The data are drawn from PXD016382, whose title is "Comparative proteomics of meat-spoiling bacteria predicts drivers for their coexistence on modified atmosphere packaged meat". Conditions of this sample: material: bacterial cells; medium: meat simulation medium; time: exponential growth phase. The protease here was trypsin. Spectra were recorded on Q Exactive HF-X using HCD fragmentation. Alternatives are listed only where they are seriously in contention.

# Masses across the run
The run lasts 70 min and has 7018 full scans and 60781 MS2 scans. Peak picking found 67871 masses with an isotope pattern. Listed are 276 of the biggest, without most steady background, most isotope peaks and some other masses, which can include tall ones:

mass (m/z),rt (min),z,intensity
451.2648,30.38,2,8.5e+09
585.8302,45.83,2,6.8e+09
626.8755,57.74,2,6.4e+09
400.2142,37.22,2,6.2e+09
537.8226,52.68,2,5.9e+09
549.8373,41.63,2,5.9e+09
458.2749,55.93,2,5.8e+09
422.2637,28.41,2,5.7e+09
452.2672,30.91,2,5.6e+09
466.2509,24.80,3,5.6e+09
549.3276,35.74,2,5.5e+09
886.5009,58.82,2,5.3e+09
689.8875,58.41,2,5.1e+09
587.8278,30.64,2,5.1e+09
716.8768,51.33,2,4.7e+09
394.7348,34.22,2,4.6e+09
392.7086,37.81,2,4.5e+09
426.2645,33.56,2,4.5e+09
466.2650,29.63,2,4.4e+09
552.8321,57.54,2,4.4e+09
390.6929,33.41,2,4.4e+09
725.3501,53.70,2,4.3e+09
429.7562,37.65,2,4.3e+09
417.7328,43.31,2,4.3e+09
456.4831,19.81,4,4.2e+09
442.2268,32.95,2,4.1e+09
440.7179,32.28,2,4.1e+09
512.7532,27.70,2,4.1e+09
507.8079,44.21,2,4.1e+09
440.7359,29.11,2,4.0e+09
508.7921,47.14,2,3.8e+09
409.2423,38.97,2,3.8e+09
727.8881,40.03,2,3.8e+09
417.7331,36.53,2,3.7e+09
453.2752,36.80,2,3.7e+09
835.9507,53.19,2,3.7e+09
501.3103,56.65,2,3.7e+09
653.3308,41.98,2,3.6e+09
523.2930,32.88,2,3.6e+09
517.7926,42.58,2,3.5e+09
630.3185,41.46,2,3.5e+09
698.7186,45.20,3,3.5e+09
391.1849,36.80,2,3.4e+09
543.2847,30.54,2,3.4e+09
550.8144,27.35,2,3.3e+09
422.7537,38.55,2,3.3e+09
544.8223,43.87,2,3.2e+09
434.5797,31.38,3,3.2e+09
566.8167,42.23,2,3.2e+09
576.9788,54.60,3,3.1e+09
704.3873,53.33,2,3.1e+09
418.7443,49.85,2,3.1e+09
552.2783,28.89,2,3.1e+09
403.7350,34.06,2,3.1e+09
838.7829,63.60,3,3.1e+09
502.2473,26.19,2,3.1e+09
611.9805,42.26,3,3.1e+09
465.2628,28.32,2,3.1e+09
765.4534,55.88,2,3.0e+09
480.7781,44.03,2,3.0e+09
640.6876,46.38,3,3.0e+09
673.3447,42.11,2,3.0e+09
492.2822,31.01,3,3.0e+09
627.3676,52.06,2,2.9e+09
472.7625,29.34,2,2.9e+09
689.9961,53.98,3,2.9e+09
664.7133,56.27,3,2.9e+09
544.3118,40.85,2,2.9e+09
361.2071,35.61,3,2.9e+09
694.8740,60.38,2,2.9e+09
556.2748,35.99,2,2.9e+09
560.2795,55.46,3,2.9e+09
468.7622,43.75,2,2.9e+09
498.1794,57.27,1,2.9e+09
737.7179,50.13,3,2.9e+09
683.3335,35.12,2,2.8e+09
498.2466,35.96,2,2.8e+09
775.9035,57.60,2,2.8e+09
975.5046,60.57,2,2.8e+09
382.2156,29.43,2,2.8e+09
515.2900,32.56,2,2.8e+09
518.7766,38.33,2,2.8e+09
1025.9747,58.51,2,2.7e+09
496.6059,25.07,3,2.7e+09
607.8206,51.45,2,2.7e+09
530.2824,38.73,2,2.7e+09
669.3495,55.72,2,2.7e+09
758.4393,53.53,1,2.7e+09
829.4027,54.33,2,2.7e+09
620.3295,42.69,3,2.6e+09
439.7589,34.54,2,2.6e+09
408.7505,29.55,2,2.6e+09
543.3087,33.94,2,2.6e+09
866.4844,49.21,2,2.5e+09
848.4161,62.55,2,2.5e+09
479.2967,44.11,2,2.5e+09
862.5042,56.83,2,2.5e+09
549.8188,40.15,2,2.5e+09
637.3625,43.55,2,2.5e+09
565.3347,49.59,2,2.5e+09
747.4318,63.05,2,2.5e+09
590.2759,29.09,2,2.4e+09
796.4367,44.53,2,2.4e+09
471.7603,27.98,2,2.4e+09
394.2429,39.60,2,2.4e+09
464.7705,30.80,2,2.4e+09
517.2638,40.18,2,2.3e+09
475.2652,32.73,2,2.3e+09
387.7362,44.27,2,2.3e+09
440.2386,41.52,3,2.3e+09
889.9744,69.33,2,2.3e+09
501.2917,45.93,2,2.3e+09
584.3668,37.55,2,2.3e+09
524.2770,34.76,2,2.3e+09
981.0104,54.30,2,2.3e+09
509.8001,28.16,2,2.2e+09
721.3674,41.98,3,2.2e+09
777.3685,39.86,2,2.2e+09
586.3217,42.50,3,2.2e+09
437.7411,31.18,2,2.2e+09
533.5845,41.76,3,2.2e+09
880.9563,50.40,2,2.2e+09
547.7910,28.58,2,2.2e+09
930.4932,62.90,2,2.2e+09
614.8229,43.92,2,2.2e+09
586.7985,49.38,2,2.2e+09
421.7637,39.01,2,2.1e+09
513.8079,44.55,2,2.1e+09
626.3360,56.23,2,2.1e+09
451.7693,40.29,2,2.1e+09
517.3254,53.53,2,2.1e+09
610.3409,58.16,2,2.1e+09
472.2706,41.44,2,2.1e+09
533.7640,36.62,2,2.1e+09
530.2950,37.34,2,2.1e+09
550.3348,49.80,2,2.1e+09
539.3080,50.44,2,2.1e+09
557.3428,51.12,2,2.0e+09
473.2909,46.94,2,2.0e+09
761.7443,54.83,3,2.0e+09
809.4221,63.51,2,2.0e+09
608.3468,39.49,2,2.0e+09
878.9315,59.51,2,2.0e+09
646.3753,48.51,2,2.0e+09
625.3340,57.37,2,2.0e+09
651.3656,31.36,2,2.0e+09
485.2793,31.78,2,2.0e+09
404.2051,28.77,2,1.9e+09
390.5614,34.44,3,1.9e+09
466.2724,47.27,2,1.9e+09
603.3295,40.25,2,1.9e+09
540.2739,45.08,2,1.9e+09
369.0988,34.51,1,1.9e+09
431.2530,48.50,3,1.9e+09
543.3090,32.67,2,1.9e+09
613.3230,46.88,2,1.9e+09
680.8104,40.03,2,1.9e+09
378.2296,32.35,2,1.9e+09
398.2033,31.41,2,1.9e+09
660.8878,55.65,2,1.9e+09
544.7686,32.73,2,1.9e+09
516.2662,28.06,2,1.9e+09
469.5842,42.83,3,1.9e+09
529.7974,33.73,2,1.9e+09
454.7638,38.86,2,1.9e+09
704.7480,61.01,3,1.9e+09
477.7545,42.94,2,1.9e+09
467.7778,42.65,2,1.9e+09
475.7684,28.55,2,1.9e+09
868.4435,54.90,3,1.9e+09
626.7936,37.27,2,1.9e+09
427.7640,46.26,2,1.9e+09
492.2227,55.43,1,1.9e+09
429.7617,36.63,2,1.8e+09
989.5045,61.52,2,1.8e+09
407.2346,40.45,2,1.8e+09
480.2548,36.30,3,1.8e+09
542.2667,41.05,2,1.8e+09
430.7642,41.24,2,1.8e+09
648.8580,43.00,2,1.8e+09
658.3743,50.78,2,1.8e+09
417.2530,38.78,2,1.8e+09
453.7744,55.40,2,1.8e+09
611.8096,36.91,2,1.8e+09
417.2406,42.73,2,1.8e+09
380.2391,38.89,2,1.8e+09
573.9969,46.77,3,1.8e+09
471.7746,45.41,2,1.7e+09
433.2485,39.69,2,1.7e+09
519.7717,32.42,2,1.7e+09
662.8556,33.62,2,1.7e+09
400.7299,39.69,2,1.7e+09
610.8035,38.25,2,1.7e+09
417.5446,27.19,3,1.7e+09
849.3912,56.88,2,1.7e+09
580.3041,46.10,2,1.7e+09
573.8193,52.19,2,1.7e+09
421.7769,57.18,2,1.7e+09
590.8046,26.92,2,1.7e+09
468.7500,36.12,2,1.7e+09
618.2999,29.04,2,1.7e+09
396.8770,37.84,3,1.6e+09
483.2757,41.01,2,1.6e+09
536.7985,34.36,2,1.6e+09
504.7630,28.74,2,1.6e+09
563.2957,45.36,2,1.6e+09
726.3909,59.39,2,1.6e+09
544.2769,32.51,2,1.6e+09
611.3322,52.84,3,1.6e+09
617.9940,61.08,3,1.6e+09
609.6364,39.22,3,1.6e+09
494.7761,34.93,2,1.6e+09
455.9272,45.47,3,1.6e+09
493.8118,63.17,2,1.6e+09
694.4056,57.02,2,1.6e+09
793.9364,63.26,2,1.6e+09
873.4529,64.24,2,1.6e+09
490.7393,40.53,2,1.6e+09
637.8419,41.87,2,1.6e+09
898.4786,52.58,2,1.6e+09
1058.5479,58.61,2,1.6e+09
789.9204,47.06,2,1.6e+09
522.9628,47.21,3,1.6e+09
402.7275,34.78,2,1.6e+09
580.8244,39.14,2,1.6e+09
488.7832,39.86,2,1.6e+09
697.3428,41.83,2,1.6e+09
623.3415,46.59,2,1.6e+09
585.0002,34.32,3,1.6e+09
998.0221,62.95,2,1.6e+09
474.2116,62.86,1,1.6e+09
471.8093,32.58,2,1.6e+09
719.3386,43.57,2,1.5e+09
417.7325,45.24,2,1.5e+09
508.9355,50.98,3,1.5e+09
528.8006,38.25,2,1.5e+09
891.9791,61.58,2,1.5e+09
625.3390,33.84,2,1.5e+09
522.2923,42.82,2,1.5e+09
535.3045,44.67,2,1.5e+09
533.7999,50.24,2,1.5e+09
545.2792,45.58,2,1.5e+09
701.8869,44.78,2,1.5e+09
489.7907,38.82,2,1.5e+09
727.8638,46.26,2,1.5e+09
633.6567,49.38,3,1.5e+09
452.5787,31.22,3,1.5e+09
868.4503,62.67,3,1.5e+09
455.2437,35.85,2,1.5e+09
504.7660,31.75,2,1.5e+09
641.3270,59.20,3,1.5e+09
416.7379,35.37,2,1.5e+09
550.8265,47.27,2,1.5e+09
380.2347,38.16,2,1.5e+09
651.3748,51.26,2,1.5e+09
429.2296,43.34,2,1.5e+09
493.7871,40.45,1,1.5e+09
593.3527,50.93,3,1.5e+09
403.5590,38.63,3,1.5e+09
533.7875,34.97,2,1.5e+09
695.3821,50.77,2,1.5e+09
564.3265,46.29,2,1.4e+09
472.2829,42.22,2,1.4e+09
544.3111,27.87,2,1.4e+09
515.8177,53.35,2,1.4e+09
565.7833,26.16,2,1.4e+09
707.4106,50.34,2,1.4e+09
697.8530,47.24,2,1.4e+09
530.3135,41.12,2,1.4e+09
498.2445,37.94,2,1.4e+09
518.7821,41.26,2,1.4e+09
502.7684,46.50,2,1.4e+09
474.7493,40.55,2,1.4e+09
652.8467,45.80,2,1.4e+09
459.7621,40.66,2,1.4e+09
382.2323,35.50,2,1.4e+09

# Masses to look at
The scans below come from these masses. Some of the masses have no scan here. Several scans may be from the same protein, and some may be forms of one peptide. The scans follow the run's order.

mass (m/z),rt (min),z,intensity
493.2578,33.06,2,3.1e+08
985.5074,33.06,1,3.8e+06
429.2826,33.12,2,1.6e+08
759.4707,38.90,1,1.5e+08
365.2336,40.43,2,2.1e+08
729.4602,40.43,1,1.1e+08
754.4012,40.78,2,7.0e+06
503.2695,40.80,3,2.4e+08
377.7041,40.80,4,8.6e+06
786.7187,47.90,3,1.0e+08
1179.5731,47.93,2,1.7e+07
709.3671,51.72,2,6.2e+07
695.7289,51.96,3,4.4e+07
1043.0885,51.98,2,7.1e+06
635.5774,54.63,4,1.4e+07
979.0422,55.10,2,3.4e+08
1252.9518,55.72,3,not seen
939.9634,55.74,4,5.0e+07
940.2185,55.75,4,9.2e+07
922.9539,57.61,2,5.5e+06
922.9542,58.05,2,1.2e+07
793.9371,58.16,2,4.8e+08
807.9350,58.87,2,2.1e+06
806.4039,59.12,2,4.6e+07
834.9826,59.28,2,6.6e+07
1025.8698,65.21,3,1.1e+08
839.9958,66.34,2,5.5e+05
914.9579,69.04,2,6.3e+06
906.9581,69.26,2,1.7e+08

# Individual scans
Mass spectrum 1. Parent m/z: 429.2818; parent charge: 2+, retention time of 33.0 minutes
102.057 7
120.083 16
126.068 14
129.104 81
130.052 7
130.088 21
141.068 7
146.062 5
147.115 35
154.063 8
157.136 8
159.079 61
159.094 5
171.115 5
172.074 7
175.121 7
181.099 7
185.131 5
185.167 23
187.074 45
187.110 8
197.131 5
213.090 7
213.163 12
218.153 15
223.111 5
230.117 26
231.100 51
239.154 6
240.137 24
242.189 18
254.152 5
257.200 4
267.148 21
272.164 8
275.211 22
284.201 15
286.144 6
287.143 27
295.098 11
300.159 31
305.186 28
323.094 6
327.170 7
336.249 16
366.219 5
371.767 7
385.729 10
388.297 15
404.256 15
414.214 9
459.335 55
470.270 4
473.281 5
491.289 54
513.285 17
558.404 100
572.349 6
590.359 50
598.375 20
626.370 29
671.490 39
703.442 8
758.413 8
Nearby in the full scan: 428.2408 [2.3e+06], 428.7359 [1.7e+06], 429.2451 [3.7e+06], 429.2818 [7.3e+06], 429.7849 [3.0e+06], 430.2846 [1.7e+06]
Top candidate: DAIVALKK
Reliability: 99%
Alternatives: none in contention
Fragment ions: 147.115 y1+, 275.211 y2+, 388.297 y3+, 459.335 y4+, 558.404 y5+, 671.490 y6+, 336.249 y6++, 371.767 y7++, 187.074 b2+, 300.159 b3+, 470.270 b5+, 129.104 y1-H2O+, 130.088 y1-NH3+, 257.200 y2-H2O+, 159.079 a2+, 272.164 a3+, 284.201 int(AIV)

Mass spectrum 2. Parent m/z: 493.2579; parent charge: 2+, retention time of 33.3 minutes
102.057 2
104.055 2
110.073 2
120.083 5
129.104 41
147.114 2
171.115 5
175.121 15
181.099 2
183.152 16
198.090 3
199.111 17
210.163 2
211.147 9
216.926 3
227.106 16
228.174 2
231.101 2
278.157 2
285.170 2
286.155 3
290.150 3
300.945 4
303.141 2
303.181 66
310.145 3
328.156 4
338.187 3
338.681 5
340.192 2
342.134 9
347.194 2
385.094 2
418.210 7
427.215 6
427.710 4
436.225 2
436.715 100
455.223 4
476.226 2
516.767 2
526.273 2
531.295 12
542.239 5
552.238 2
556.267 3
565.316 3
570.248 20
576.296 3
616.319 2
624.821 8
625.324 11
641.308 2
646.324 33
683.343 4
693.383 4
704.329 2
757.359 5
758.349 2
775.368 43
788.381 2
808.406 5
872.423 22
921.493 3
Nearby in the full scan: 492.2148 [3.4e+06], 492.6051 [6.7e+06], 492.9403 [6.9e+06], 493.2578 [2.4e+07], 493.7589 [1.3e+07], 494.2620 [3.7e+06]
Top candidate: LPEDIDQR
Reliability: 99%
Alternatives: none in contention
Fragment ions: 175.121 y1+, 303.181 y2+, 418.210 y3+, 531.295 y4+, 646.324 y5+, 775.368 y6+, 872.423 y7+, 436.715 y7++, 211.147 b2+, 340.192 b3+, 455.223 b4+, 285.170 y2-H2O+, 286.155 y2-NH3+, 757.359 y6-H2O+, 758.349 y6-NH3+, 427.710 y7-H2O++, 183.152 a2+, 199.111 int(PE-CO), 227.106 int(PE), 342.134 int(PED), 570.248 int(PEDID), 102.057 immonium E

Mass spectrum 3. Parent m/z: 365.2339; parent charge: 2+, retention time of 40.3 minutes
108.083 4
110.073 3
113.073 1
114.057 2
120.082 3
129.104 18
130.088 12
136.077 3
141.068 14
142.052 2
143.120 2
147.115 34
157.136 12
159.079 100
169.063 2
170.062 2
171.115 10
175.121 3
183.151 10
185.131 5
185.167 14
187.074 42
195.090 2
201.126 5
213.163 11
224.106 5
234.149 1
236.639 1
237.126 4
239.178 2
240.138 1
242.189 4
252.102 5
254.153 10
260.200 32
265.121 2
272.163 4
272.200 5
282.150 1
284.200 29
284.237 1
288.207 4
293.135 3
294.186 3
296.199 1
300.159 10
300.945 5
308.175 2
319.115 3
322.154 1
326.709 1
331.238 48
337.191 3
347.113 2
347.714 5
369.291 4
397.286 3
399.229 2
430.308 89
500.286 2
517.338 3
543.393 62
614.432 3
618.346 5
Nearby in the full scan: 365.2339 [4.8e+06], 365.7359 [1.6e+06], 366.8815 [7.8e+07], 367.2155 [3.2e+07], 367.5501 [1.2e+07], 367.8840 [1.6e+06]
Compared with scan 1, this peptide measures about 128.10 Da lighter. Recurring here: scan 1's b2+, b3+ and y1+. Moved by the same mass, divided by the ion's charge: scan 1's y3+ to 260.200 (y2+ here), y4+ to 331.238 (y3+ here), y5+ to 430.308 (y4+ here), y6+ to 543.393 (y5+ here), y6++ to 272.200 (y5++ here).
Top candidate: DAIVALK
Reliability: 99%
Alternatives: none in contention
Fragment ions: 147.115 y1+, 260.200 y2+, 331.238 y3+, 430.308 y4+, 543.393 y5+, 272.200 y5++, 614.432 y6+, 187.074 b2+, 300.159 b3+, 399.229 b4+, 129.104 y1-H2O+, 130.088 y1-NH3+, 242.189 y2-H2O+, 169.063 b2-H2O+, 282.150 b3-H2O+, 159.079 a2+, 272.163 a3+, 143.120 int(VA-CO), 157.136 int(AI-CO), 171.115 int(VA), 185.131 int(AI), 185.167 int(IV-CO), 213.163 int(IV), 284.200 int(AIV), 397.286 int(IVAL)

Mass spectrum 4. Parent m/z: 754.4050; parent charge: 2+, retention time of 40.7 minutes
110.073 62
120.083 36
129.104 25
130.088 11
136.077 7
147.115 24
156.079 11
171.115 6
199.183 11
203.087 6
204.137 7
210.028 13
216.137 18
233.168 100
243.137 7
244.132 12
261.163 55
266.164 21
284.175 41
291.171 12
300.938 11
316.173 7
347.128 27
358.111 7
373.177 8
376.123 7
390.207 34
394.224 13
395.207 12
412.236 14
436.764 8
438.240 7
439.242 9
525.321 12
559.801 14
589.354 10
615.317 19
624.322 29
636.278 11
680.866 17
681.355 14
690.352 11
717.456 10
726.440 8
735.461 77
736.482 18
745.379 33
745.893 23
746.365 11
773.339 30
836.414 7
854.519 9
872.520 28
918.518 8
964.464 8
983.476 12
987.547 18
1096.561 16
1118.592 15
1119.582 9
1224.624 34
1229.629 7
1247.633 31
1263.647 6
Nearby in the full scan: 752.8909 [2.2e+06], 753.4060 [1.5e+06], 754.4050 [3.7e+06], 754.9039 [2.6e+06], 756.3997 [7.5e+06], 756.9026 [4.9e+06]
Top candidate: FIEMDHPLIQHK
Reliability: 90%
Alternatives: none in contention
Fragment ions: 147.115 y1+, 284.175 y2+, 412.236 y3+, 525.321 y4+, 735.461 y6+, 872.520 y7+, 436.764 y7++, 987.547 y8+, 1118.592 y9+, 559.801 y9++, 1247.633 y10+, 624.322 y10++, 680.866 y11++, 261.163 b2+, 390.207 b3+, 636.278 b5+, 773.339 b6+, 983.476 b8+, 1096.561 b9+, 1224.624 b10+, 129.104 y1-H2O+, 130.088 y1-NH3+, 266.164 y2-H2O+, 394.224 y3-H2O+, 395.207 y3-NH3+, 1229.629 y10-H2O+, 615.317 y10-H2O++, 233.168 a2+, 745.893 parent-NH3++, 243.137 int(IE), 358.111 int(EMD-H2O), 376.123 int(EMD), 589.354 int(PLIQH), 110.073 immonium H, 120.083 immonium F

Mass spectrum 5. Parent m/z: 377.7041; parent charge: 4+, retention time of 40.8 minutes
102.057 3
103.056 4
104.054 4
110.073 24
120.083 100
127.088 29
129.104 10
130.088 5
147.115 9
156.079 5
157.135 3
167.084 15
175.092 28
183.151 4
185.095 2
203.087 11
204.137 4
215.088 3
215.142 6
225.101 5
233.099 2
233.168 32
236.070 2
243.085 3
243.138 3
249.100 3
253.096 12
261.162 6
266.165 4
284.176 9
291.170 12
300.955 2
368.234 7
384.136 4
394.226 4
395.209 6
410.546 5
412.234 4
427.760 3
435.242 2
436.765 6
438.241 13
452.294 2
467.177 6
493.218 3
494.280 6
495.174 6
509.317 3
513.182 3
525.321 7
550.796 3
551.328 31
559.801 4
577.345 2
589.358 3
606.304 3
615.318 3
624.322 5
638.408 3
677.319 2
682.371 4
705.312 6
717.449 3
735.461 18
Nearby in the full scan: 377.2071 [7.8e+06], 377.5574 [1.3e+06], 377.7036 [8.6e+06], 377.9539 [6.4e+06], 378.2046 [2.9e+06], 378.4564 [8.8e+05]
The same neutral mass as scan 4, at another charge and at about the same time. The peaks in common include that scan's y1+, y2+, y3+, y4+, y6+, y7++, y9++ and y10++.
Top candidate: FIEMDHPLIQHK
Reliability: 99%
Alternatives: none in contention
Fragment ions: 147.115 y1+, 284.176 y2+, 412.234 y3+, 525.321 y4+, 638.408 y5+, 735.461 y6+, 368.234 y6++, 436.765 y7++, 494.280 y8++, 559.801 y9++, 624.322 y10++, 261.162 b2+, 129.104 y1-H2O+, 130.088 y1-NH3+, 266.165 y2-H2O+, 394.226 y3-H2O+, 395.209 y3-NH3+, 550.796 y9-H2O++, 615.318 y10-H2O++, 233.168 a2+, 215.142 int(IE-CO), 225.101 int(DH-CO), 243.138 int(IE), 253.096 int(DH), 384.136 int(MDH), 452.294 int(PLIQ), 513.182 int(EMDH), 589.358 int(PLIQH), 102.057 immonium E, 104.054 immonium M, 110.073 immonium H, 120.083 immonium F
Further peaks fit a co-eluting peptide: AMLFSGK (2+, m/z 377.21): 203.087 b2+, 204.137 y2+, 291.170 y3+, 438.241 y4+, 551.328 y5+, 682.371 y6+

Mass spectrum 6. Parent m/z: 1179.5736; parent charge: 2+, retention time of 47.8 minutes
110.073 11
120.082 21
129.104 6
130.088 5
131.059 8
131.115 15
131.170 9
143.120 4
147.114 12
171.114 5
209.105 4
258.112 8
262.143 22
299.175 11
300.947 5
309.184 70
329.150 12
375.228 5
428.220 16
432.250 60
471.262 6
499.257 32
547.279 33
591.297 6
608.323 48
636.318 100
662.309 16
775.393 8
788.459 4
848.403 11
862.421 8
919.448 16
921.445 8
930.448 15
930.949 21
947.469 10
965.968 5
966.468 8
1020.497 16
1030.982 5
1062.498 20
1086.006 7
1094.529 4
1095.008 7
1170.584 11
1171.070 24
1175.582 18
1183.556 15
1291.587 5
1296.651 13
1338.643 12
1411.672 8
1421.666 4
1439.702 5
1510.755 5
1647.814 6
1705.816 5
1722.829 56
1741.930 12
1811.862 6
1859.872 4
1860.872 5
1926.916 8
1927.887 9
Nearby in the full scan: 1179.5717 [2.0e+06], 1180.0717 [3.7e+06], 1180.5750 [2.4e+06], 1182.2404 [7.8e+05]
Top candidate: AVQEAHPDVDIYTGSLDDGLDK
Reliability: 99%
Alternatives: none in contention
Fragment ions: 147.114 y1+, 262.143 y2+, 375.228 y3+, 432.250 y4+, 547.279 y5+, 662.309 y6+, 775.393 y7+, 862.421 y8+, 919.448 y9+, 1020.497 y10+, 1183.556 y11+, 1296.651 y12+, 1411.672 y13+, 1510.755 y14+, 1722.829 y16+, 1859.872 y17+, 930.448 y17++, 965.968 y18++, 1094.529 y20++, 171.114 b2+, 299.175 b3+, 428.220 b4+, 499.257 b5+, 636.318 b6+, 848.403 b8+, 947.469 b9+, 1062.498 b10+, 1175.582 b11+, 1338.643 b12+, 1439.702 b13+, 1811.862 b17+, 129.104 y1-H2O+, 130.088 y1-NH3+, 921.445 y17-H2O++, 1086.006 y20-NH3++, 143.120 a2+, 471.262 a5+, 608.323 a6+, 1171.070 parent-NH3++, 209.105 int(AH), 258.112 int(QE), 329.150 int(QEA), 110.073 immonium H, 930.949 y17++ iso1, 966.468 y18++ iso1, 1860.872 y17+ iso1

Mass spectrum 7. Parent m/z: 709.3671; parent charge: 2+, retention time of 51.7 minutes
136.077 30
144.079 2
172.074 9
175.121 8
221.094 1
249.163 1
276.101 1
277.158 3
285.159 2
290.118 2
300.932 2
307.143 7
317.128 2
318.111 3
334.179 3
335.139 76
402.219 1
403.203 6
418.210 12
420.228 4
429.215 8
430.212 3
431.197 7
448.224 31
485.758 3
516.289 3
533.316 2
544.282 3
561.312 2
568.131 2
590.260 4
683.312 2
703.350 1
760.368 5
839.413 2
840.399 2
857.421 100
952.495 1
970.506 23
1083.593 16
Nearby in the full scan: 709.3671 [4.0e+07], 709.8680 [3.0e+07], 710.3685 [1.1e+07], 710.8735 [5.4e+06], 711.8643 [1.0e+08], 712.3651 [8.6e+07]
Top candidate: NGYIIPGLGDAGDR
Reliability: 99%
Alternatives: none in contention
Fragment ions: 175.121 y1+, 418.210 y4+, 590.260 y6+, 703.350 y7+, 760.368 y8+, 857.421 y9+, 429.215 y9++, 970.506 y10+, 485.758 y10++, 1083.593 y11+, 172.074 b2+, 335.139 b3+, 448.224 b4+, 561.312 b5+, 839.413 y9-H2O+, 840.399 y9-NH3+, 952.495 y10-H2O+, 317.128 b3-H2O+, 318.111 b3-NH3+, 430.212 b4-H2O+, 431.197 b4-NH3+, 544.282 b5-NH3+, 144.079 a2+, 307.143 a3+, 420.228 a4+, 533.316 a5+, 221.094 int(GY), 249.163 int(YI-CO), 277.158 int(YI), 334.179 int(GYI), 136.077 immonium Y

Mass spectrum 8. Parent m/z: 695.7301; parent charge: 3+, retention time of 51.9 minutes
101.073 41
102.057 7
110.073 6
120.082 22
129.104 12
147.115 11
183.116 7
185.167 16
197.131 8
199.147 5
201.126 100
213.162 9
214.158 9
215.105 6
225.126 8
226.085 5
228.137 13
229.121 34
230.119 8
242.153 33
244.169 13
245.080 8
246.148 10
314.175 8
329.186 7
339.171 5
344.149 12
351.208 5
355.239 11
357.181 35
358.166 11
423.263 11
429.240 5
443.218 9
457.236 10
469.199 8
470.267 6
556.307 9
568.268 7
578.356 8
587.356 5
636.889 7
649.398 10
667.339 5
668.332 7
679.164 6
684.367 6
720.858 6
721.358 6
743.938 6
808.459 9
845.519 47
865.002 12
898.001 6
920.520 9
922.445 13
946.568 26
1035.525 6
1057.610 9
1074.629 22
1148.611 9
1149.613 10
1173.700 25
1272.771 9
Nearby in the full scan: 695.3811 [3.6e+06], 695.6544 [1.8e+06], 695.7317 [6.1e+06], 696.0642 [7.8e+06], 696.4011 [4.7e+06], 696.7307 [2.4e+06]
Top candidate: DLQLEDVVVQTPVATTTKK
Reliability: 99%
Alternatives: none in contention
Fragment ions: 147.115 y1+, 578.356 y5+, 649.398 y6+, 845.519 y8+, 423.263 y8++, 946.568 y9+, 1074.629 y10+, 1173.700 y11+, 587.356 y11++, 1272.771 y12+, 636.889 y12++, 743.938 y14++, 808.459 y15++, 865.002 y16++, 229.121 b2+, 357.181 b3+, 470.267 b4+, 129.104 y1-H2O+, 1057.610 y10-NH3+, 920.520 y17-NH3++, 339.171 b3-H2O+, 201.126 a2+, 329.186 a3+, 197.131 int(PV), 199.147 int(VV), 214.158 int(LQ-CO), 215.105 int(DV), 228.137 int(VQ), 242.153 int(LQ), 245.080 int(ED), 314.175 int(DVV), 344.149 int(EDV), 355.239 int(LQL), 358.166 int(LED), 443.218 int(EDVV), 457.236 int(LEDV), 101.073 immonium Q, 102.057 immonium E

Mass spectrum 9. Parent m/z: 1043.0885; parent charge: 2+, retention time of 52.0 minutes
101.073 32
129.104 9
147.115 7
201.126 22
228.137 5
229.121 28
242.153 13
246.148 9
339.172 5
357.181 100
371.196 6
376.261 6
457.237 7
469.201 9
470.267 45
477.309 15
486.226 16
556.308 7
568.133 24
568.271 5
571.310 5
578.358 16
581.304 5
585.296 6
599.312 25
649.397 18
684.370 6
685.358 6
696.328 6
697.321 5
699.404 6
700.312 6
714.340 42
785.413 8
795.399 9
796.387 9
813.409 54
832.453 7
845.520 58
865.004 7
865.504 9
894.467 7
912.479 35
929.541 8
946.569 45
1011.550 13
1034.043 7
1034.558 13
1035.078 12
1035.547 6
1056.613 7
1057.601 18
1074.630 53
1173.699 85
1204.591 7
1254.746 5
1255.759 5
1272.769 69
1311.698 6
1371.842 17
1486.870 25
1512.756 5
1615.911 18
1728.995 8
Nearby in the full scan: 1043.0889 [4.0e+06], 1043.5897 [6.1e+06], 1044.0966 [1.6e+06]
Same neutral mass as scan 8, in a different charge state and at about the same time. Shared peaks include scan 8's y5+, y6+, y8+, y9+, y10+, y11+, y12+ and y16++.
Top candidate: DLQLEDVVVQTPVATTTKK
Reliability: 99%
Alternatives: none in contention
Fragment ions: 147.115 y1+, 376.261 y3+, 477.309 y4+, 578.358 y5+, 649.397 y6+, 845.520 y8+, 946.569 y9+, 1074.630 y10+, 1173.699 y11+, 1272.769 y12+, 1371.842 y13+, 1486.870 y14+, 1615.911 y15+, 1728.995 y16+, 865.004 y16++, 229.121 b2+, 357.181 b3+, 470.267 b4+, 599.312 b5+, 714.340 b6+, 813.409 b7+, 912.479 b8+, 1011.550 b9+, 129.104 y1-H2O+, 929.541 y9-NH3+, 1056.613 y10-H2O+, 1057.601 y10-NH3+, 339.172 b3-H2O+, 581.304 b5-H2O+, 696.328 b6-H2O+, 795.399 b7-H2O+, 796.387 b7-NH3+, 894.467 b8-H2O+, 201.126 a2+, 785.413 a7+, 228.137 int(VQ), 242.153 int(LQ), 371.196 int(QLE), 457.237 int(LEDV), 486.226 int(QLED), 101.073 immonium Q, 865.504 y16++ iso1

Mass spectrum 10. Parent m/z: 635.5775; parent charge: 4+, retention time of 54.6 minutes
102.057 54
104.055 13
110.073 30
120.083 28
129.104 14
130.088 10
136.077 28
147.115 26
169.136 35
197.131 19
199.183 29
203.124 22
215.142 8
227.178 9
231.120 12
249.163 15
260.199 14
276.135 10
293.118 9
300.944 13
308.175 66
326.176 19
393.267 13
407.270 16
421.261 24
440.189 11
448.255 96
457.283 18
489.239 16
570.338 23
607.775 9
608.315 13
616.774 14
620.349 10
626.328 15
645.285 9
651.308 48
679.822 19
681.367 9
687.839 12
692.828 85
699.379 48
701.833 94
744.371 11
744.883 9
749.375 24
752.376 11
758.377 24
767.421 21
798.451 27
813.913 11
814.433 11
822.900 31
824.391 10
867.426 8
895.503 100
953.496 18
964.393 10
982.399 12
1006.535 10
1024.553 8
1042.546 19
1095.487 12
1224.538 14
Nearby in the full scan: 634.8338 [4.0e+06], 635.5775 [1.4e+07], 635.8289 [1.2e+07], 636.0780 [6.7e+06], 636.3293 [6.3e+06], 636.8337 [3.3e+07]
Top candidate: IGHIGMYRDEETLEPVEYFIK
Reliability: 99%
Alternatives: none in contention
Fragment ions: 147.115 y1+, 260.199 y2+, 407.270 y3+, 570.338 y4+, 699.379 y5+, 798.451 y6+, 895.503 y7+, 448.255 y7++, 1024.553 y8+, 308.175 b3+, 421.261 b4+, 651.308 b11++, 701.833 b12++, 758.377 b13++, 822.900 b14++, 129.104 y1-H2O+, 130.088 y1-NH3+, 681.367 y5-H2O+, 1006.535 y8-H2O+, 692.828 b12-H2O++, 749.375 b13-H2O++, 393.267 a4+, 169.136 int(PV-CO), 197.131 int(PV), 215.142 int(TL), 293.118 int(EY), 326.176 int(EPV), 440.189 int(EYF), 489.239 int(PVEY), 102.057 immonium E, 104.055 immonium M, 110.073 immonium H, 120.083 immonium F, 136.077 immonium Y

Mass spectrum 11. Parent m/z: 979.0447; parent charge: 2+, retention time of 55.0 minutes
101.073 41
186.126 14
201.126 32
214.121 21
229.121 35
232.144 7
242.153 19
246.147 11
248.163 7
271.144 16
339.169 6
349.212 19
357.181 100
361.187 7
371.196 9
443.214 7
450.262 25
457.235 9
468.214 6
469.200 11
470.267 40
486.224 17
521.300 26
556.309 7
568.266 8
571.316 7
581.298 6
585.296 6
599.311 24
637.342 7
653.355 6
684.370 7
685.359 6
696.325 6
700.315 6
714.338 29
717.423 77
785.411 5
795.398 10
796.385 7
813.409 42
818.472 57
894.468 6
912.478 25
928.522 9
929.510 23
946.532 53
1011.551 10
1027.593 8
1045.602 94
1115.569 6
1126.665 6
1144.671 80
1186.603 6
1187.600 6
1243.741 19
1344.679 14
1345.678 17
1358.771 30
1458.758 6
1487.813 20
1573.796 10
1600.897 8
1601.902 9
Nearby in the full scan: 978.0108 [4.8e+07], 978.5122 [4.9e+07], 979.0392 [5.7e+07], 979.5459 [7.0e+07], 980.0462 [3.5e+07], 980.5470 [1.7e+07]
Relative to scan 9, this peptide measures about 128.09 Da lighter. Recurring here: that scan's b2+, b3+, b4+, b5+, b6+, b7+, b8+ and b9+. Shifted by that mass: that scan's y4+ to 349.212 (y3+ here), y5+ to 450.262 (y4+ here), y6+ to 521.300 (y5+ here), y8+ to 717.423 (y7+ here), y9+ to 818.472 (y8+ here).
Top candidate: DLQLEDVVVQTPVATTTK
Reliability: 99%
Alternatives: none in contention
Fragment ions: 248.163 y2+, 349.212 y3+, 450.262 y4+, 521.300 y5+, 717.423 y7+, 818.472 y8+, 946.532 y9+, 1045.602 y10+, 1144.671 y11+, 1243.741 y12+, 1358.771 y13+, 1487.813 y14+, 1600.897 y15+, 229.121 b2+, 357.181 b3+, 470.267 b4+, 599.311 b5+, 714.338 b6+, 813.409 b7+, 912.478 b8+, 1011.551 b9+, 928.522 y9-H2O+, 929.510 y9-NH3+, 1027.593 y10-H2O+, 1126.665 y11-H2O+, 339.169 b3-H2O+, 581.298 b5-H2O+, 696.325 b6-H2O+, 795.398 b7-H2O+, 796.385 b7-NH3+, 894.468 b8-H2O+, 201.126 a2+, 571.316 a5+, 785.411 a7+, 242.153 int(LQ), 371.196 int(QLE), 457.235 int(LEDV), 486.224 int(QLED), 101.073 immonium Q, 1601.902 y15+ iso1

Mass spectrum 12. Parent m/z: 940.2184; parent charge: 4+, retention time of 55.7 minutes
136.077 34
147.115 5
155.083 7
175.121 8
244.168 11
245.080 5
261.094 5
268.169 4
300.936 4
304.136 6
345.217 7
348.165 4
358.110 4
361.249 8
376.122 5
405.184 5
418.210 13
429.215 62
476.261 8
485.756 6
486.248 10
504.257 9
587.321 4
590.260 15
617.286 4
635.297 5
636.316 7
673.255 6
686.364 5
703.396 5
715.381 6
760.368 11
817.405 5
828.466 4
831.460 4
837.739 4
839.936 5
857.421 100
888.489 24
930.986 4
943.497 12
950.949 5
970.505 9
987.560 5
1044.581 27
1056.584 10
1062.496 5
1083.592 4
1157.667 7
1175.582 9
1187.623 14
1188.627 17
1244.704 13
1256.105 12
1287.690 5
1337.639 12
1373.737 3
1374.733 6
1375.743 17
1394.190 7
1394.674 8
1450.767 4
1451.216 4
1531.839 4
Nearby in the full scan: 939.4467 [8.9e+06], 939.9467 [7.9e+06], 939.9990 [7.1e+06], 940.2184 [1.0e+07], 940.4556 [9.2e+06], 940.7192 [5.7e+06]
Top candidate: AVQEAHPDVDIYTGSLDDGLDKNGYIIPGLGDAGDR selected as M+1
Reliability: 80%
Alternatives: AVQEAHPDVDIYTGSLDDGLDKN(deam)GYIIPGLGDAGDR [10%]
Fragment ions, taking the likeliest candidate: 175.121 y1+, 418.210 y4+, 590.260 y6+, 760.368 y8+, 857.421 y9+, 429.215 y9++, 970.505 y10+, 485.756 y10++, 1083.592 y11+, 636.316 b6+, 1062.496 b10+, 1175.582 b11+, 1256.105 b24++, 837.739 b24+++, 1337.639 b25++, 155.083 int(PG), 268.169 int(IPG), 136.077 immonium Y

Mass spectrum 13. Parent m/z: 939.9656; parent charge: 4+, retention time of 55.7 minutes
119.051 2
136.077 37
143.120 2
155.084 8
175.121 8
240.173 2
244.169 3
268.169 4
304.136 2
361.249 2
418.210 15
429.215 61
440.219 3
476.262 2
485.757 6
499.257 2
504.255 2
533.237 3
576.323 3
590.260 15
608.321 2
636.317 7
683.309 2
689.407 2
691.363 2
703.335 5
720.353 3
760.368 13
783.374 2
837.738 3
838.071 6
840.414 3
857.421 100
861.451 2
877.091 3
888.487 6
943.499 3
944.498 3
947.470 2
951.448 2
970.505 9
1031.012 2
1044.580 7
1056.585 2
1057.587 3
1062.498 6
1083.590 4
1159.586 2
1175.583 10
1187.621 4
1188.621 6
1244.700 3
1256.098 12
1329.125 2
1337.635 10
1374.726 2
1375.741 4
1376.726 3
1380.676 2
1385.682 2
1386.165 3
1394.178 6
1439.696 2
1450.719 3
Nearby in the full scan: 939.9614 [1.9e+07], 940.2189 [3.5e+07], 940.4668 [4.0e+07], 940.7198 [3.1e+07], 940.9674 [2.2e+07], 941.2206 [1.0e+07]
Compared with scan 6, the neutral mass is about 1398.70 Da heavier. Recurring here: scan 6's b5+, b6+, b9+, b10+, b11+ and b13+.
Top candidate: AVQEAHPDVDIYTGSLDDGLDKNGYIIPGLGDAGDR
Reliability: 90%
Alternatives: none in contention
Fragment ions: 175.121 y1+, 418.210 y4+, 533.237 y5+, 590.260 y6+, 760.368 y8+, 857.421 y9+, 429.215 y9++, 970.505 y10+, 485.757 y10++, 1083.590 y11+, 1031.012 y20++, 1159.586 y23++, 499.257 b5+, 636.317 b6+, 947.470 b9+, 1062.498 b10+, 1175.583 b11+, 1439.696 b13+, 720.353 b13++, 1256.098 b24++, 837.738 b24+++, 1337.635 b25++, 1394.178 b26++, 1450.719 b27++, 783.374 b15-H2O++, 840.414 b16-NH3++, 1329.125 b25-NH3++, 143.120 a2+, 608.321 a6+, 155.084 int(PG), 268.169 int(IPG), 440.219 int(PGLGD), 703.335 int(PDVDIY), 136.077 immonium Y, 838.071 b24+++ iso1
Further peaks fit a co-eluting peptide: SIM(ox)GVMSLGVGQGADVTIK (2+, m/z 940.00): 361.249 y3+, 504.255 b5+, 888.487 y9+, 1044.580 y11+, 1244.700 y13+, 1375.741 y14+

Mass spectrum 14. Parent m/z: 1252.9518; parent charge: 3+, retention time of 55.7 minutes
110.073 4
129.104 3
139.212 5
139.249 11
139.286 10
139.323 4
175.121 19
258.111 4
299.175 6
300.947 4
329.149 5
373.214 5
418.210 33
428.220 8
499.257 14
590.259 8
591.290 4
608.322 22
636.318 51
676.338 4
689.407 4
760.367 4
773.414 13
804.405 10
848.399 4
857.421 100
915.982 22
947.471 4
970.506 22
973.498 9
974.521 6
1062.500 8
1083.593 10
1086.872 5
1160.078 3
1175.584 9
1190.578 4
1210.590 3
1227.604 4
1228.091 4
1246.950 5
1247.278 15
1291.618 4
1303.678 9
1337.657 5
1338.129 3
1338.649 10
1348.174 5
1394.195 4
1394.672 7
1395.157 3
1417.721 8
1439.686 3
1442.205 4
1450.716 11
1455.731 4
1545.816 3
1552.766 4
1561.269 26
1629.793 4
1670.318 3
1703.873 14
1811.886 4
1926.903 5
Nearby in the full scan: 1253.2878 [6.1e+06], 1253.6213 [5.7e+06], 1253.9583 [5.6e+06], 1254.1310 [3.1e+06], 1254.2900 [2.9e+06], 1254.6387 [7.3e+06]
Same neutral mass as scan 13, at another charge and at about the same time. Shared peaks include that scan's b27++, y1+, y4+, y6+, y8+, y9+, y10+ and y11+.
Top candidate: AVQEAHPDVDIYTGSLDDGLDKNGYIIPGLGDAGDR
Reliability: 99%
Alternatives: none in contention
Fragment ions: 175.121 y1+, 418.210 y4+, 590.259 y6+, 760.367 y8+, 857.421 y9+, 970.506 y10+, 1083.593 y11+, 1303.678 y13+, 1417.721 y14+, 1545.816 y15+, 773.414 y15++, 915.982 y18++, 973.498 y19++, 1348.174 y26++, 1561.269 y30++, 1629.793 y31++, 299.175 b3+, 428.220 b4+, 499.257 b5+, 636.318 b6+, 848.399 b8+, 947.471 b9+, 1062.500 b10+, 1175.584 b11+, 1338.649 b12+, 1439.686 b13+, 1926.903 b18+, 1450.716 b27++, 1670.318 b32++, 1552.766 y30-NH3++, 1442.205 b27-NH3++, 608.322 a6+, 1246.950 parent-H2O+++, 1247.278 parent-NH3+++, 258.111 int(QE), 329.149 int(QEA), 110.073 immonium H

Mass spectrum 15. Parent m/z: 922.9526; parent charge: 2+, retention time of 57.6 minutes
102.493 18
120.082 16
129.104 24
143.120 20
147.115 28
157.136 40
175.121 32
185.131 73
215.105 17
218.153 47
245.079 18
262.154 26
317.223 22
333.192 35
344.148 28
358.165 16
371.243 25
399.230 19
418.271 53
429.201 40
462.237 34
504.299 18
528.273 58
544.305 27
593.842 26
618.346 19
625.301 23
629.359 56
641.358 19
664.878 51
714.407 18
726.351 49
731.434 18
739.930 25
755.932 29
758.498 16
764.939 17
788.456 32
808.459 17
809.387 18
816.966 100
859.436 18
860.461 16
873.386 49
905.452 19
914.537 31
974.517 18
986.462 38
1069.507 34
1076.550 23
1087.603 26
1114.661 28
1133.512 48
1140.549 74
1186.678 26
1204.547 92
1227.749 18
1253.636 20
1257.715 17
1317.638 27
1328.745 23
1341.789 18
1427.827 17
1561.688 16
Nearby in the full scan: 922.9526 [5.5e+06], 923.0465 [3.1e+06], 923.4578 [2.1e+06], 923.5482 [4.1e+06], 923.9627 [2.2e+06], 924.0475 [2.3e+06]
Top candidate: ALVDEIAM(ox)LM(ox)TYEASR
Reliability: 99%
Alternatives: none in contention
Fragment ions: 175.121 y1+, 262.154 y2+, 333.192 y3+, 462.237 y4+, 625.301 y5+, 726.351 y6+, 873.386 y7+, 1133.512 y9+, 1204.547 y10+, 1317.638 y11+, 185.131 b2+, 399.230 b4+, 528.273 b5+, 641.358 b6+, 859.436 b8+, 809.387 y7-CH4SO+, 1069.507 y9-CH4SO+, 1140.549 y10-CH4SO+, 1253.636 y11-CH4SO+, 157.136 a2+, 344.148 int(VDE), 358.165 int(DEI), 429.201 int(DEIA)
Further peaks fit a co-eluting peptide: LVGPHNLENIVAAVTVAK (2+, m/z 923.05): 147.115 y1+, 218.153 y2+, 317.223 y3+, 418.271 y4+, 504.299 b5+, 618.346 b6+, 731.434 b7+, 974.517 b9+, 1087.603 b10+, 1114.661 y11+, 1186.678 b11+, 1227.749 y12+, 1257.715 b12+, 1328.745 b13+, 1341.789 y13+, 1427.827 b14+

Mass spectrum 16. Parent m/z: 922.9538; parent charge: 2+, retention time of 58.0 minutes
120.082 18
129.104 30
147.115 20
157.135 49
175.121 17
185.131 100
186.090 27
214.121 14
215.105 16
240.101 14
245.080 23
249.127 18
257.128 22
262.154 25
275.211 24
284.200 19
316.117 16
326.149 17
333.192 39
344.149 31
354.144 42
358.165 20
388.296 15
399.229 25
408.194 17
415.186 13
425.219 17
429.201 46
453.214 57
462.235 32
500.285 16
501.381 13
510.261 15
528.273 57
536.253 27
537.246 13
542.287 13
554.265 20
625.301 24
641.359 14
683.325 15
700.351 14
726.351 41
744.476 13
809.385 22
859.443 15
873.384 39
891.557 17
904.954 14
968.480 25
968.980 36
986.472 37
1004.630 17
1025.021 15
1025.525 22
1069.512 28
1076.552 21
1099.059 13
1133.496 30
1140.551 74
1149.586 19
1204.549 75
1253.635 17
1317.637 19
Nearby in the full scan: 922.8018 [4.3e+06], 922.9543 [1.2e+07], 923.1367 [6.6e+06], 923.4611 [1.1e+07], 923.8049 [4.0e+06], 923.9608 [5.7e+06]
The same precursor as scan 15 and at about the same time. The peaks in common include scan 15's y2+, y3+, y4+, y5+, y6+, y7+, y10+ and y11+.
Top candidate: ALVDEIAM(ox)LM(ox)TYEASR
Reliability: 99%
Alternatives: none in contention
Fragment ions: 175.121 y1+, 262.154 y2+, 333.192 y3+, 462.235 y4+, 625.301 y5+, 726.351 y6+, 873.384 y7+, 986.472 y8+, 1204.549 y10+, 1317.637 y11+, 185.131 b2+, 284.200 b3+, 399.229 b4+, 528.273 b5+, 641.359 b6+, 809.385 y7-CH4SO+, 1069.512 y9-CH4SO+, 1140.551 y10-CH4SO+, 1253.635 y11-CH4SO+, 510.261 b5-H2O+, 157.135 a2+, 344.149 int(VDE), 358.165 int(DEI), 429.201 int(DEIA)

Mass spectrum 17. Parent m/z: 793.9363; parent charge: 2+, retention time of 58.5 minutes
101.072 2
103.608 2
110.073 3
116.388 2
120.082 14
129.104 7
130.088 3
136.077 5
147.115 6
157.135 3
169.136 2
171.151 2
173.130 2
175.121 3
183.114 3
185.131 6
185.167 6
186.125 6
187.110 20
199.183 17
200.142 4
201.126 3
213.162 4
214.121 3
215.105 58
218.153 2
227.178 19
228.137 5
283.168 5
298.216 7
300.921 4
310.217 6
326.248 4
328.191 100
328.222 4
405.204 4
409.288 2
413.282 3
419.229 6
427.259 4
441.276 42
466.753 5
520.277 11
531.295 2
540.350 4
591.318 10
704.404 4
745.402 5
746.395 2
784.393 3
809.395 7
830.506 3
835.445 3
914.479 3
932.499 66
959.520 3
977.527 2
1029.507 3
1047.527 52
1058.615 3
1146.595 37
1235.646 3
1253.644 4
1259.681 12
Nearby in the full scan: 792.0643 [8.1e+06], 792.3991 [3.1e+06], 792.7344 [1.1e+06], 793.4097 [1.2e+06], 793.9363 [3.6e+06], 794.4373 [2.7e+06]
Top candidate: DVLLVDPMLATGGSAK
Reliability: 99%
Alternatives: none in contention
Fragment ions: 147.115 y1+, 218.153 y2+, 419.229 y5+, 520.277 y6+, 591.318 y7+, 704.404 y8+, 835.445 y9+, 932.499 y10+, 466.753 y10++, 1047.527 y11+, 1146.595 y12+, 1259.681 y13+, 215.105 b2+, 328.191 b3+, 441.276 b4+, 540.350 b5+, 129.104 y1-H2O+, 130.088 y1-NH3+, 200.142 y2-H2O+, 201.126 y2-NH3+, 914.479 y10-H2O+, 1029.507 y11-H2O+, 187.110 a2+, 413.282 a4+, 157.135 int(LA-CO), 185.131 int(LA), 185.167 int(VL-CO), 199.183 int(LL-CO), 213.162 int(VL), 227.178 int(LL), 326.248 int(VLL)

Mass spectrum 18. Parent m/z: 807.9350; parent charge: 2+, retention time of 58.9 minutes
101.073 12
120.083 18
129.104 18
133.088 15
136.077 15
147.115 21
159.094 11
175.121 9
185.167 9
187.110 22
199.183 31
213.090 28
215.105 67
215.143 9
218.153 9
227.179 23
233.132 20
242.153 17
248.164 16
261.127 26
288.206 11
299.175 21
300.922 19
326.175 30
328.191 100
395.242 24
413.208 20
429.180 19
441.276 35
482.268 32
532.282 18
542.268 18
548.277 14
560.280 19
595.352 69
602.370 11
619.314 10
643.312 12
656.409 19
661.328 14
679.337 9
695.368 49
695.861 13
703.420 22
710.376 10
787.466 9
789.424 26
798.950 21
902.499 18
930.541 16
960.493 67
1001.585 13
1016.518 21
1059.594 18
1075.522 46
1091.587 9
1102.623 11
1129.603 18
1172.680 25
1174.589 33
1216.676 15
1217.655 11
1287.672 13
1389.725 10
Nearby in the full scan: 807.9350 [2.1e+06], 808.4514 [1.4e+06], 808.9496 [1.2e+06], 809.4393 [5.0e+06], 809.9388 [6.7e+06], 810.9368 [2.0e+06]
Compared with scan 17, the neutral mass is about 28.00 Da heavier. Recurring here: that scan's b2+, b3+, b4+, y1+ and y2+. Shifted by that mass: scan 17's y6+ to 548.277, y7+ to 619.314, y10+ to 960.493, y11+ to 1075.522, y12+ to 1174.589.
Top candidate: DVLLVDPMLATGGS(fo)AK
Reliability: 65%
Alternatives: DVLLVDPMLAT(fo)GGSAK [25%]
Fragment ions, taking the likeliest candidate: 147.115 y1+, 218.153 y2+, 548.277 y6+, 619.314 y7+, 960.493 y10+, 1075.522 y11+, 1174.589 y12+, 1287.672 y13+, 215.105 b2+, 328.191 b3+, 441.276 b4+, 129.104 y1-H2O+, 187.110 a2+

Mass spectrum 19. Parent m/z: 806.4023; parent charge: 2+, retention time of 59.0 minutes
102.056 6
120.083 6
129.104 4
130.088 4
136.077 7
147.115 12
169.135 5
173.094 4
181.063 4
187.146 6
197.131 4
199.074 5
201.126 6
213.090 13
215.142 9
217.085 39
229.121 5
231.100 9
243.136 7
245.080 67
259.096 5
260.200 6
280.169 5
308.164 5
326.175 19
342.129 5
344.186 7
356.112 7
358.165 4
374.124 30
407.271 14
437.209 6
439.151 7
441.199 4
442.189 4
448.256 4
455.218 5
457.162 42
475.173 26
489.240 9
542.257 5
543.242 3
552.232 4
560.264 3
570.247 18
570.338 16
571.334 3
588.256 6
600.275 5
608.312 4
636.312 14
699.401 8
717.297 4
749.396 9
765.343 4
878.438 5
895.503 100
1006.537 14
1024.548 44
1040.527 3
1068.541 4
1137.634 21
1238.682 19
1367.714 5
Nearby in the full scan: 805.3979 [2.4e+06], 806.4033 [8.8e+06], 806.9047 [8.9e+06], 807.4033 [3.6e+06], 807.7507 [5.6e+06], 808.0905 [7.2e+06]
Compared with scan 10, the neutral mass is about 927.49 Da lighter. Shared peaks include scan 10's y1+, y2+, y3+, y4+, y7+, y7++ and y8+.
Top candidate: DEETLEPVEYFIK
Reliability: 99%
Alternatives: none in contention
Fragment ions: 147.115 y1+, 260.200 y2+, 407.271 y3+, 570.338 y4+, 895.503 y7+, 448.256 y7++, 1024.548 y8+, 1137.634 y9+, 1238.682 y10+, 245.080 b2+, 374.124 b3+, 475.173 b4+, 588.256 b5+, 717.297 b6+, 129.104 y1-H2O+, 130.088 y1-NH3+, 1006.537 y8-H2O+, 356.112 b3-H2O+, 457.162 b4-H2O+, 570.247 b5-H2O+, 217.085 a2+, 560.264 a5+, 169.135 int(PV-CO), 187.146 int(TL-CO), 197.131 int(PV), 201.126 int(VE-CO), 213.090 int(ET-H2O), 215.142 int(TL), 229.121 int(VE), 231.100 int(ET), 243.136 int(LE), 259.096 int(EE), 308.164 int(EPV-H2O), 326.175 int(EPV), 344.186 int(ETL), 455.218 int(EPVE), 489.240 int(PVEY), 636.312 int(PVEYF), 749.396 int(PVEYFI), 102.056 immonium E, 120.083 immonium F, 136.077 immonium Y

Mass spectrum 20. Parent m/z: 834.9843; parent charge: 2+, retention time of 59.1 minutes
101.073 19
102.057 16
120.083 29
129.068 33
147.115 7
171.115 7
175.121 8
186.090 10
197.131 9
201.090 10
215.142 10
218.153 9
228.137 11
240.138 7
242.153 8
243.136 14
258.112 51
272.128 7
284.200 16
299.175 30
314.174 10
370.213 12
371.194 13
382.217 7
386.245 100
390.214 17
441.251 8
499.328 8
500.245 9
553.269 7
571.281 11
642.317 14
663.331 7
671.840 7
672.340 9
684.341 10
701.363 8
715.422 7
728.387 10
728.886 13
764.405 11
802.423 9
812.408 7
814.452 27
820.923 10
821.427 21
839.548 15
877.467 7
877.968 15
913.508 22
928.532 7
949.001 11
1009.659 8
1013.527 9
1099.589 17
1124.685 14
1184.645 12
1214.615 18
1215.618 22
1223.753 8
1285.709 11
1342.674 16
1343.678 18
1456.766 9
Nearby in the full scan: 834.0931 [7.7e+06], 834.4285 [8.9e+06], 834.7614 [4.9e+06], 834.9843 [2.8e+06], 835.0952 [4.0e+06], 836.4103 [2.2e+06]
Top candidate: AGLGM(ox)VDGIVQLIPAAK
Reliability: 99%
Alternatives: none in contention
Fragment ions: 147.115 y1+, 218.153 y2+, 386.245 y4+, 499.328 y5+, 839.548 y8+, 1009.659 y10+, 1124.685 y11+, 1223.753 y12+, 129.068 b2+, 242.153 b3+, 299.175 b4+, 812.408 b9-H2O+, 101.073 a2+, 228.137 int(GLG), 240.138 int(PAA), 272.128 int(VDG)

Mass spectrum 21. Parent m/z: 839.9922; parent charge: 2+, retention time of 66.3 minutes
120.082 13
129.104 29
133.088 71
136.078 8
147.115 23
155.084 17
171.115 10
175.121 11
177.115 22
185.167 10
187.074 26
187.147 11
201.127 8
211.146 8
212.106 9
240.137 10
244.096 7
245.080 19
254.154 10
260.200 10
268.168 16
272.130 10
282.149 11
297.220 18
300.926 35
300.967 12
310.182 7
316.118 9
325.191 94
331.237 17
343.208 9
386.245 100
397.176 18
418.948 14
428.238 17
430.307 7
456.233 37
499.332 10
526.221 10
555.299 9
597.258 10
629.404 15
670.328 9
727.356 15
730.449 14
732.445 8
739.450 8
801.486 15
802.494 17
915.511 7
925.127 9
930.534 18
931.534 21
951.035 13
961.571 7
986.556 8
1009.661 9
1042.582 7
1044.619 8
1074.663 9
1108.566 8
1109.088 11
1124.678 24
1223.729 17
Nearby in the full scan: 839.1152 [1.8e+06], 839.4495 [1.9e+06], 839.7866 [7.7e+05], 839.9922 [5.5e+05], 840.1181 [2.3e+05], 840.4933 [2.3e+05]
Relative to scan 20, the neutral mass is about 10.02 Da heavier. Recurring here: scan 20's y1+, y4+, y5+, y10+, y11+ and y12+.
Top candidate: (+26)-AGLGMVDGIVQLIPAAK
Reliability: 90%
Alternatives: none in contention
Fragment ions: 147.115 y1+, 386.245 y4+, 499.332 y5+, 1009.661 y10+, 1124.678 y11+, 1223.729 y12+, 155.084 b2+, 268.168 b3+, 325.191 b4+, 456.233 b5+, 555.299 b6+, 670.328 b7+, 727.356 b8+, 129.104 y1-H2O+, 201.127 y2-NH3+, 428.238 a5+, 240.137 int(PAA)

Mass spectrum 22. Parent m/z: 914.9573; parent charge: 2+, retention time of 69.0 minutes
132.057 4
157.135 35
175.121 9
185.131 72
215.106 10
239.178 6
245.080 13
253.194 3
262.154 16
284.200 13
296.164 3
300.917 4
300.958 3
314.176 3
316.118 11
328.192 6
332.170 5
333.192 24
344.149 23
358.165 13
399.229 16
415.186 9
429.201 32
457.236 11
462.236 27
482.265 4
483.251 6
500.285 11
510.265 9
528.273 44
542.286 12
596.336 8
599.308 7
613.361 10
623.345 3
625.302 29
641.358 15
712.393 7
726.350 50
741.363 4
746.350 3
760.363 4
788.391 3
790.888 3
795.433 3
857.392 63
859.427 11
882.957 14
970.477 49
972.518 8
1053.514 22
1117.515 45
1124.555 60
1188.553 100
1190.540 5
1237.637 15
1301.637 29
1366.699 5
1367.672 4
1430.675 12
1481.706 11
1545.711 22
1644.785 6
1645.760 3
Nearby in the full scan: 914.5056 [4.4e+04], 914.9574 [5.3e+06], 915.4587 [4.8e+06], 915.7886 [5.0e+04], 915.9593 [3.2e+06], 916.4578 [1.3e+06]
Against scan 15, this peptide measures about 15.99 Da lighter. The peaks in common include scan 15's b6+, b8+, y1+, y2+, y3+, y4+, y5+ and y6+. Moved by the same mass: scan 15's y7+ to 857.392, y9+ to 1117.515, y10+ to 1188.553, y11+ to 1301.637.
Top candidate: ALVDEIAM(ox)LMTYEASR
Reliability: 99%
Alternatives: none in contention
Fragment ions: 175.121 y1+, 262.154 y2+, 333.192 y3+, 462.236 y4+, 625.302 y5+, 726.350 y6+, 857.392 y7+, 970.477 y8+, 1117.515 y9+, 1188.553 y10+, 1301.637 y11+, 1430.675 y12+, 1545.711 y13+, 1644.785 y14+, 185.131 b2+, 284.200 b3+, 399.229 b4+, 528.273 b5+, 641.358 b6+, 712.393 b7+, 859.427 b8+, 972.518 b9+, 1367.672 b12+, 1053.514 y9-CH4SO+, 1124.555 y10-CH4SO+, 1237.637 y11-CH4SO+, 1481.706 y13-CH4SO+, 510.265 b5-H2O+, 623.345 b6-H2O+, 795.433 b8-CH4SO+, 157.135 a2+, 613.361 a6+, 882.957 parent-CH4SO++, 215.106 int(VD), 245.080 int(DE), 296.164 int(EIA-H2O), 314.176 int(EIA), 328.192 int(LVD), 332.170 int(IAM(ox)), 344.149 int(VDE), 358.165 int(DEI), 429.201 int(DEIA), 457.236 int(LVDE)

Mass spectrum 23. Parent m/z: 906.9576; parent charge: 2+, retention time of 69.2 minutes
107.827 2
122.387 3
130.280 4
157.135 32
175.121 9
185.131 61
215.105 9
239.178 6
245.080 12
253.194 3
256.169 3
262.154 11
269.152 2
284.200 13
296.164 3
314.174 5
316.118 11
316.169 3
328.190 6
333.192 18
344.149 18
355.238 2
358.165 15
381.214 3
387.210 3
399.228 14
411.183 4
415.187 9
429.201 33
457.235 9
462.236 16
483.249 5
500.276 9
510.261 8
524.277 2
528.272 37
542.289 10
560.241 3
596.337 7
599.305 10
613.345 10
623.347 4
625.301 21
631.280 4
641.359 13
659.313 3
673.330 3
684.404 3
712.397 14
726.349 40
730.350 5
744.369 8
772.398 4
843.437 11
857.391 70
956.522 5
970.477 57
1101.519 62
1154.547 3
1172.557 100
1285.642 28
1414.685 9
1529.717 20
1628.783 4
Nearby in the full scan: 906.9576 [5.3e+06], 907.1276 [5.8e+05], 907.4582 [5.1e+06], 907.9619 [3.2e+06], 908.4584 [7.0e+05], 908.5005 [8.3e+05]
Relative to scan 22, this peptide measures about 16.00 Da lighter. Shared peaks include that scan's y1+, y2+, y3+, y4+, y5+, y6+, y7+ and y8+. Moved by the same mass: that scan's b8+ to 843.437, b9+ to 956.522, y9+ to 1101.519, y10+ to 1172.557, y11+ to 1285.642.
Top candidate: ALVDEIAMLMTYEASR
Reliability: 99%
Alternatives: none in contention
Fragment ions: 175.121 y1+, 262.154 y2+, 333.192 y3+, 462.236 y4+, 625.301 y5+, 726.349 y6+, 857.391 y7+, 970.477 y8+, 1101.519 y9+, 1172.557 y10+, 1285.642 y11+, 1414.685 y12+, 1529.717 y13+, 1628.783 y14+, 185.131 b2+, 284.200 b3+, 399.228 b4+, 528.272 b5+, 641.359 b6+, 712.397 b7+, 843.437 b8+, 956.522 b9+, 316.169 y3-NH3+, 1154.547 y10-H2O+, 381.214 b4-H2O+, 510.261 b5-H2O+, 623.347 b6-H2O+, 157.135 a2+, 500.276 a5+, 684.404 a7+, 215.105 int(VD), 245.080 int(DE), 296.164 int(EIA-H2O), 314.174 int(EIA), 328.190 int(LVD), 344.149 int(VDE), 358.165 int(DEI), 429.201 int(DEIA), 457.235 int(LVDE)

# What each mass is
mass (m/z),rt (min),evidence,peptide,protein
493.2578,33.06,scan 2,LPEDIDQR,upp
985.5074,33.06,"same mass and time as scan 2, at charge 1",LPEDIDQR,upp
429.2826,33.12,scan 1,DAIVALKK,upp
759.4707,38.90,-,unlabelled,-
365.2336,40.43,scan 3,DAIVALK,upp
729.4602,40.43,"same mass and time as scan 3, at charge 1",DAIVALK,upp
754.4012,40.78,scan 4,FIEMDHPLIQHK,upp
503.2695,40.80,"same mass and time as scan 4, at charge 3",FIEMDHPLIQHK,upp
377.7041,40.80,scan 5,FIEMDHPLIQHK,upp
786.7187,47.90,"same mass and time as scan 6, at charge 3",AVQEAHPDVDIYTGSLDDGLDK,upp
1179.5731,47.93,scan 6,AVQEAHPDVDIYTGSLDDGLDK,upp
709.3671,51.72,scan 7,NGYIIPGLGDAGDR,upp
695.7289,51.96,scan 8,DLQLEDVVVQTPVATTTKK,upp
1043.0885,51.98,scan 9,DLQLEDVVVQTPVATTTKK,upp
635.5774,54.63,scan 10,IGHIGMYRDEETLEPVEYFIK,upp
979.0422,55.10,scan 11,DLQLEDVVVQTPVATTTK,upp
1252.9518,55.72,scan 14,AVQEAHPDVDIYTGSLDDGLDKNGYIIPGLGDAGDR,upp
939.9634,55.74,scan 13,AVQEAHPDVDIYTGSLDDGLDKNGYIIPGLGDAGDR,upp
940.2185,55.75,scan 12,AVQEAHPDVDIYTGSLDDGLDKNGYIIPGLGDAGDR selected as M+1 (uncertain),upp
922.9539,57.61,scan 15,ALVDEIAM(ox)LM(ox)TYEASR,upp
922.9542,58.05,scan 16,ALVDEIAM(ox)LM(ox)TYEASR,upp
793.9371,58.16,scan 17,DVLLVDPMLATGGSAK,upp
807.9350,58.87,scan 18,DVLLVDPMLATGGS(fo)AK (site uncertain),upp
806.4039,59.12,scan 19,DEETLEPVEYFIK,upp
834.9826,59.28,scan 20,AGLGM(ox)VDGIVQLIPAAK,upp
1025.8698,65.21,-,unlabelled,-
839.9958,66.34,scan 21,(+26)-AGLGMVDGIVQLIPAAK,upp
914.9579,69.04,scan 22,ALVDEIAM(ox)LMTYEASR,upp
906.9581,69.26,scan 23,ALVDEIAMLMTYEASR,upp

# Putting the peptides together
- Scans 1, 2, 3, 4, 5, 6, 7, 8, 9, 10, 11, 12, 13, 14, 15, 16, 17, 18, 19, 20, 21, 22 and 23: 14 peptides of Uracil phosphoribosyltransferase (upp, A0AB35FYW6). These scans cover residues 4-15, 31-65, 80-149 and 169-204 of its 209 residues.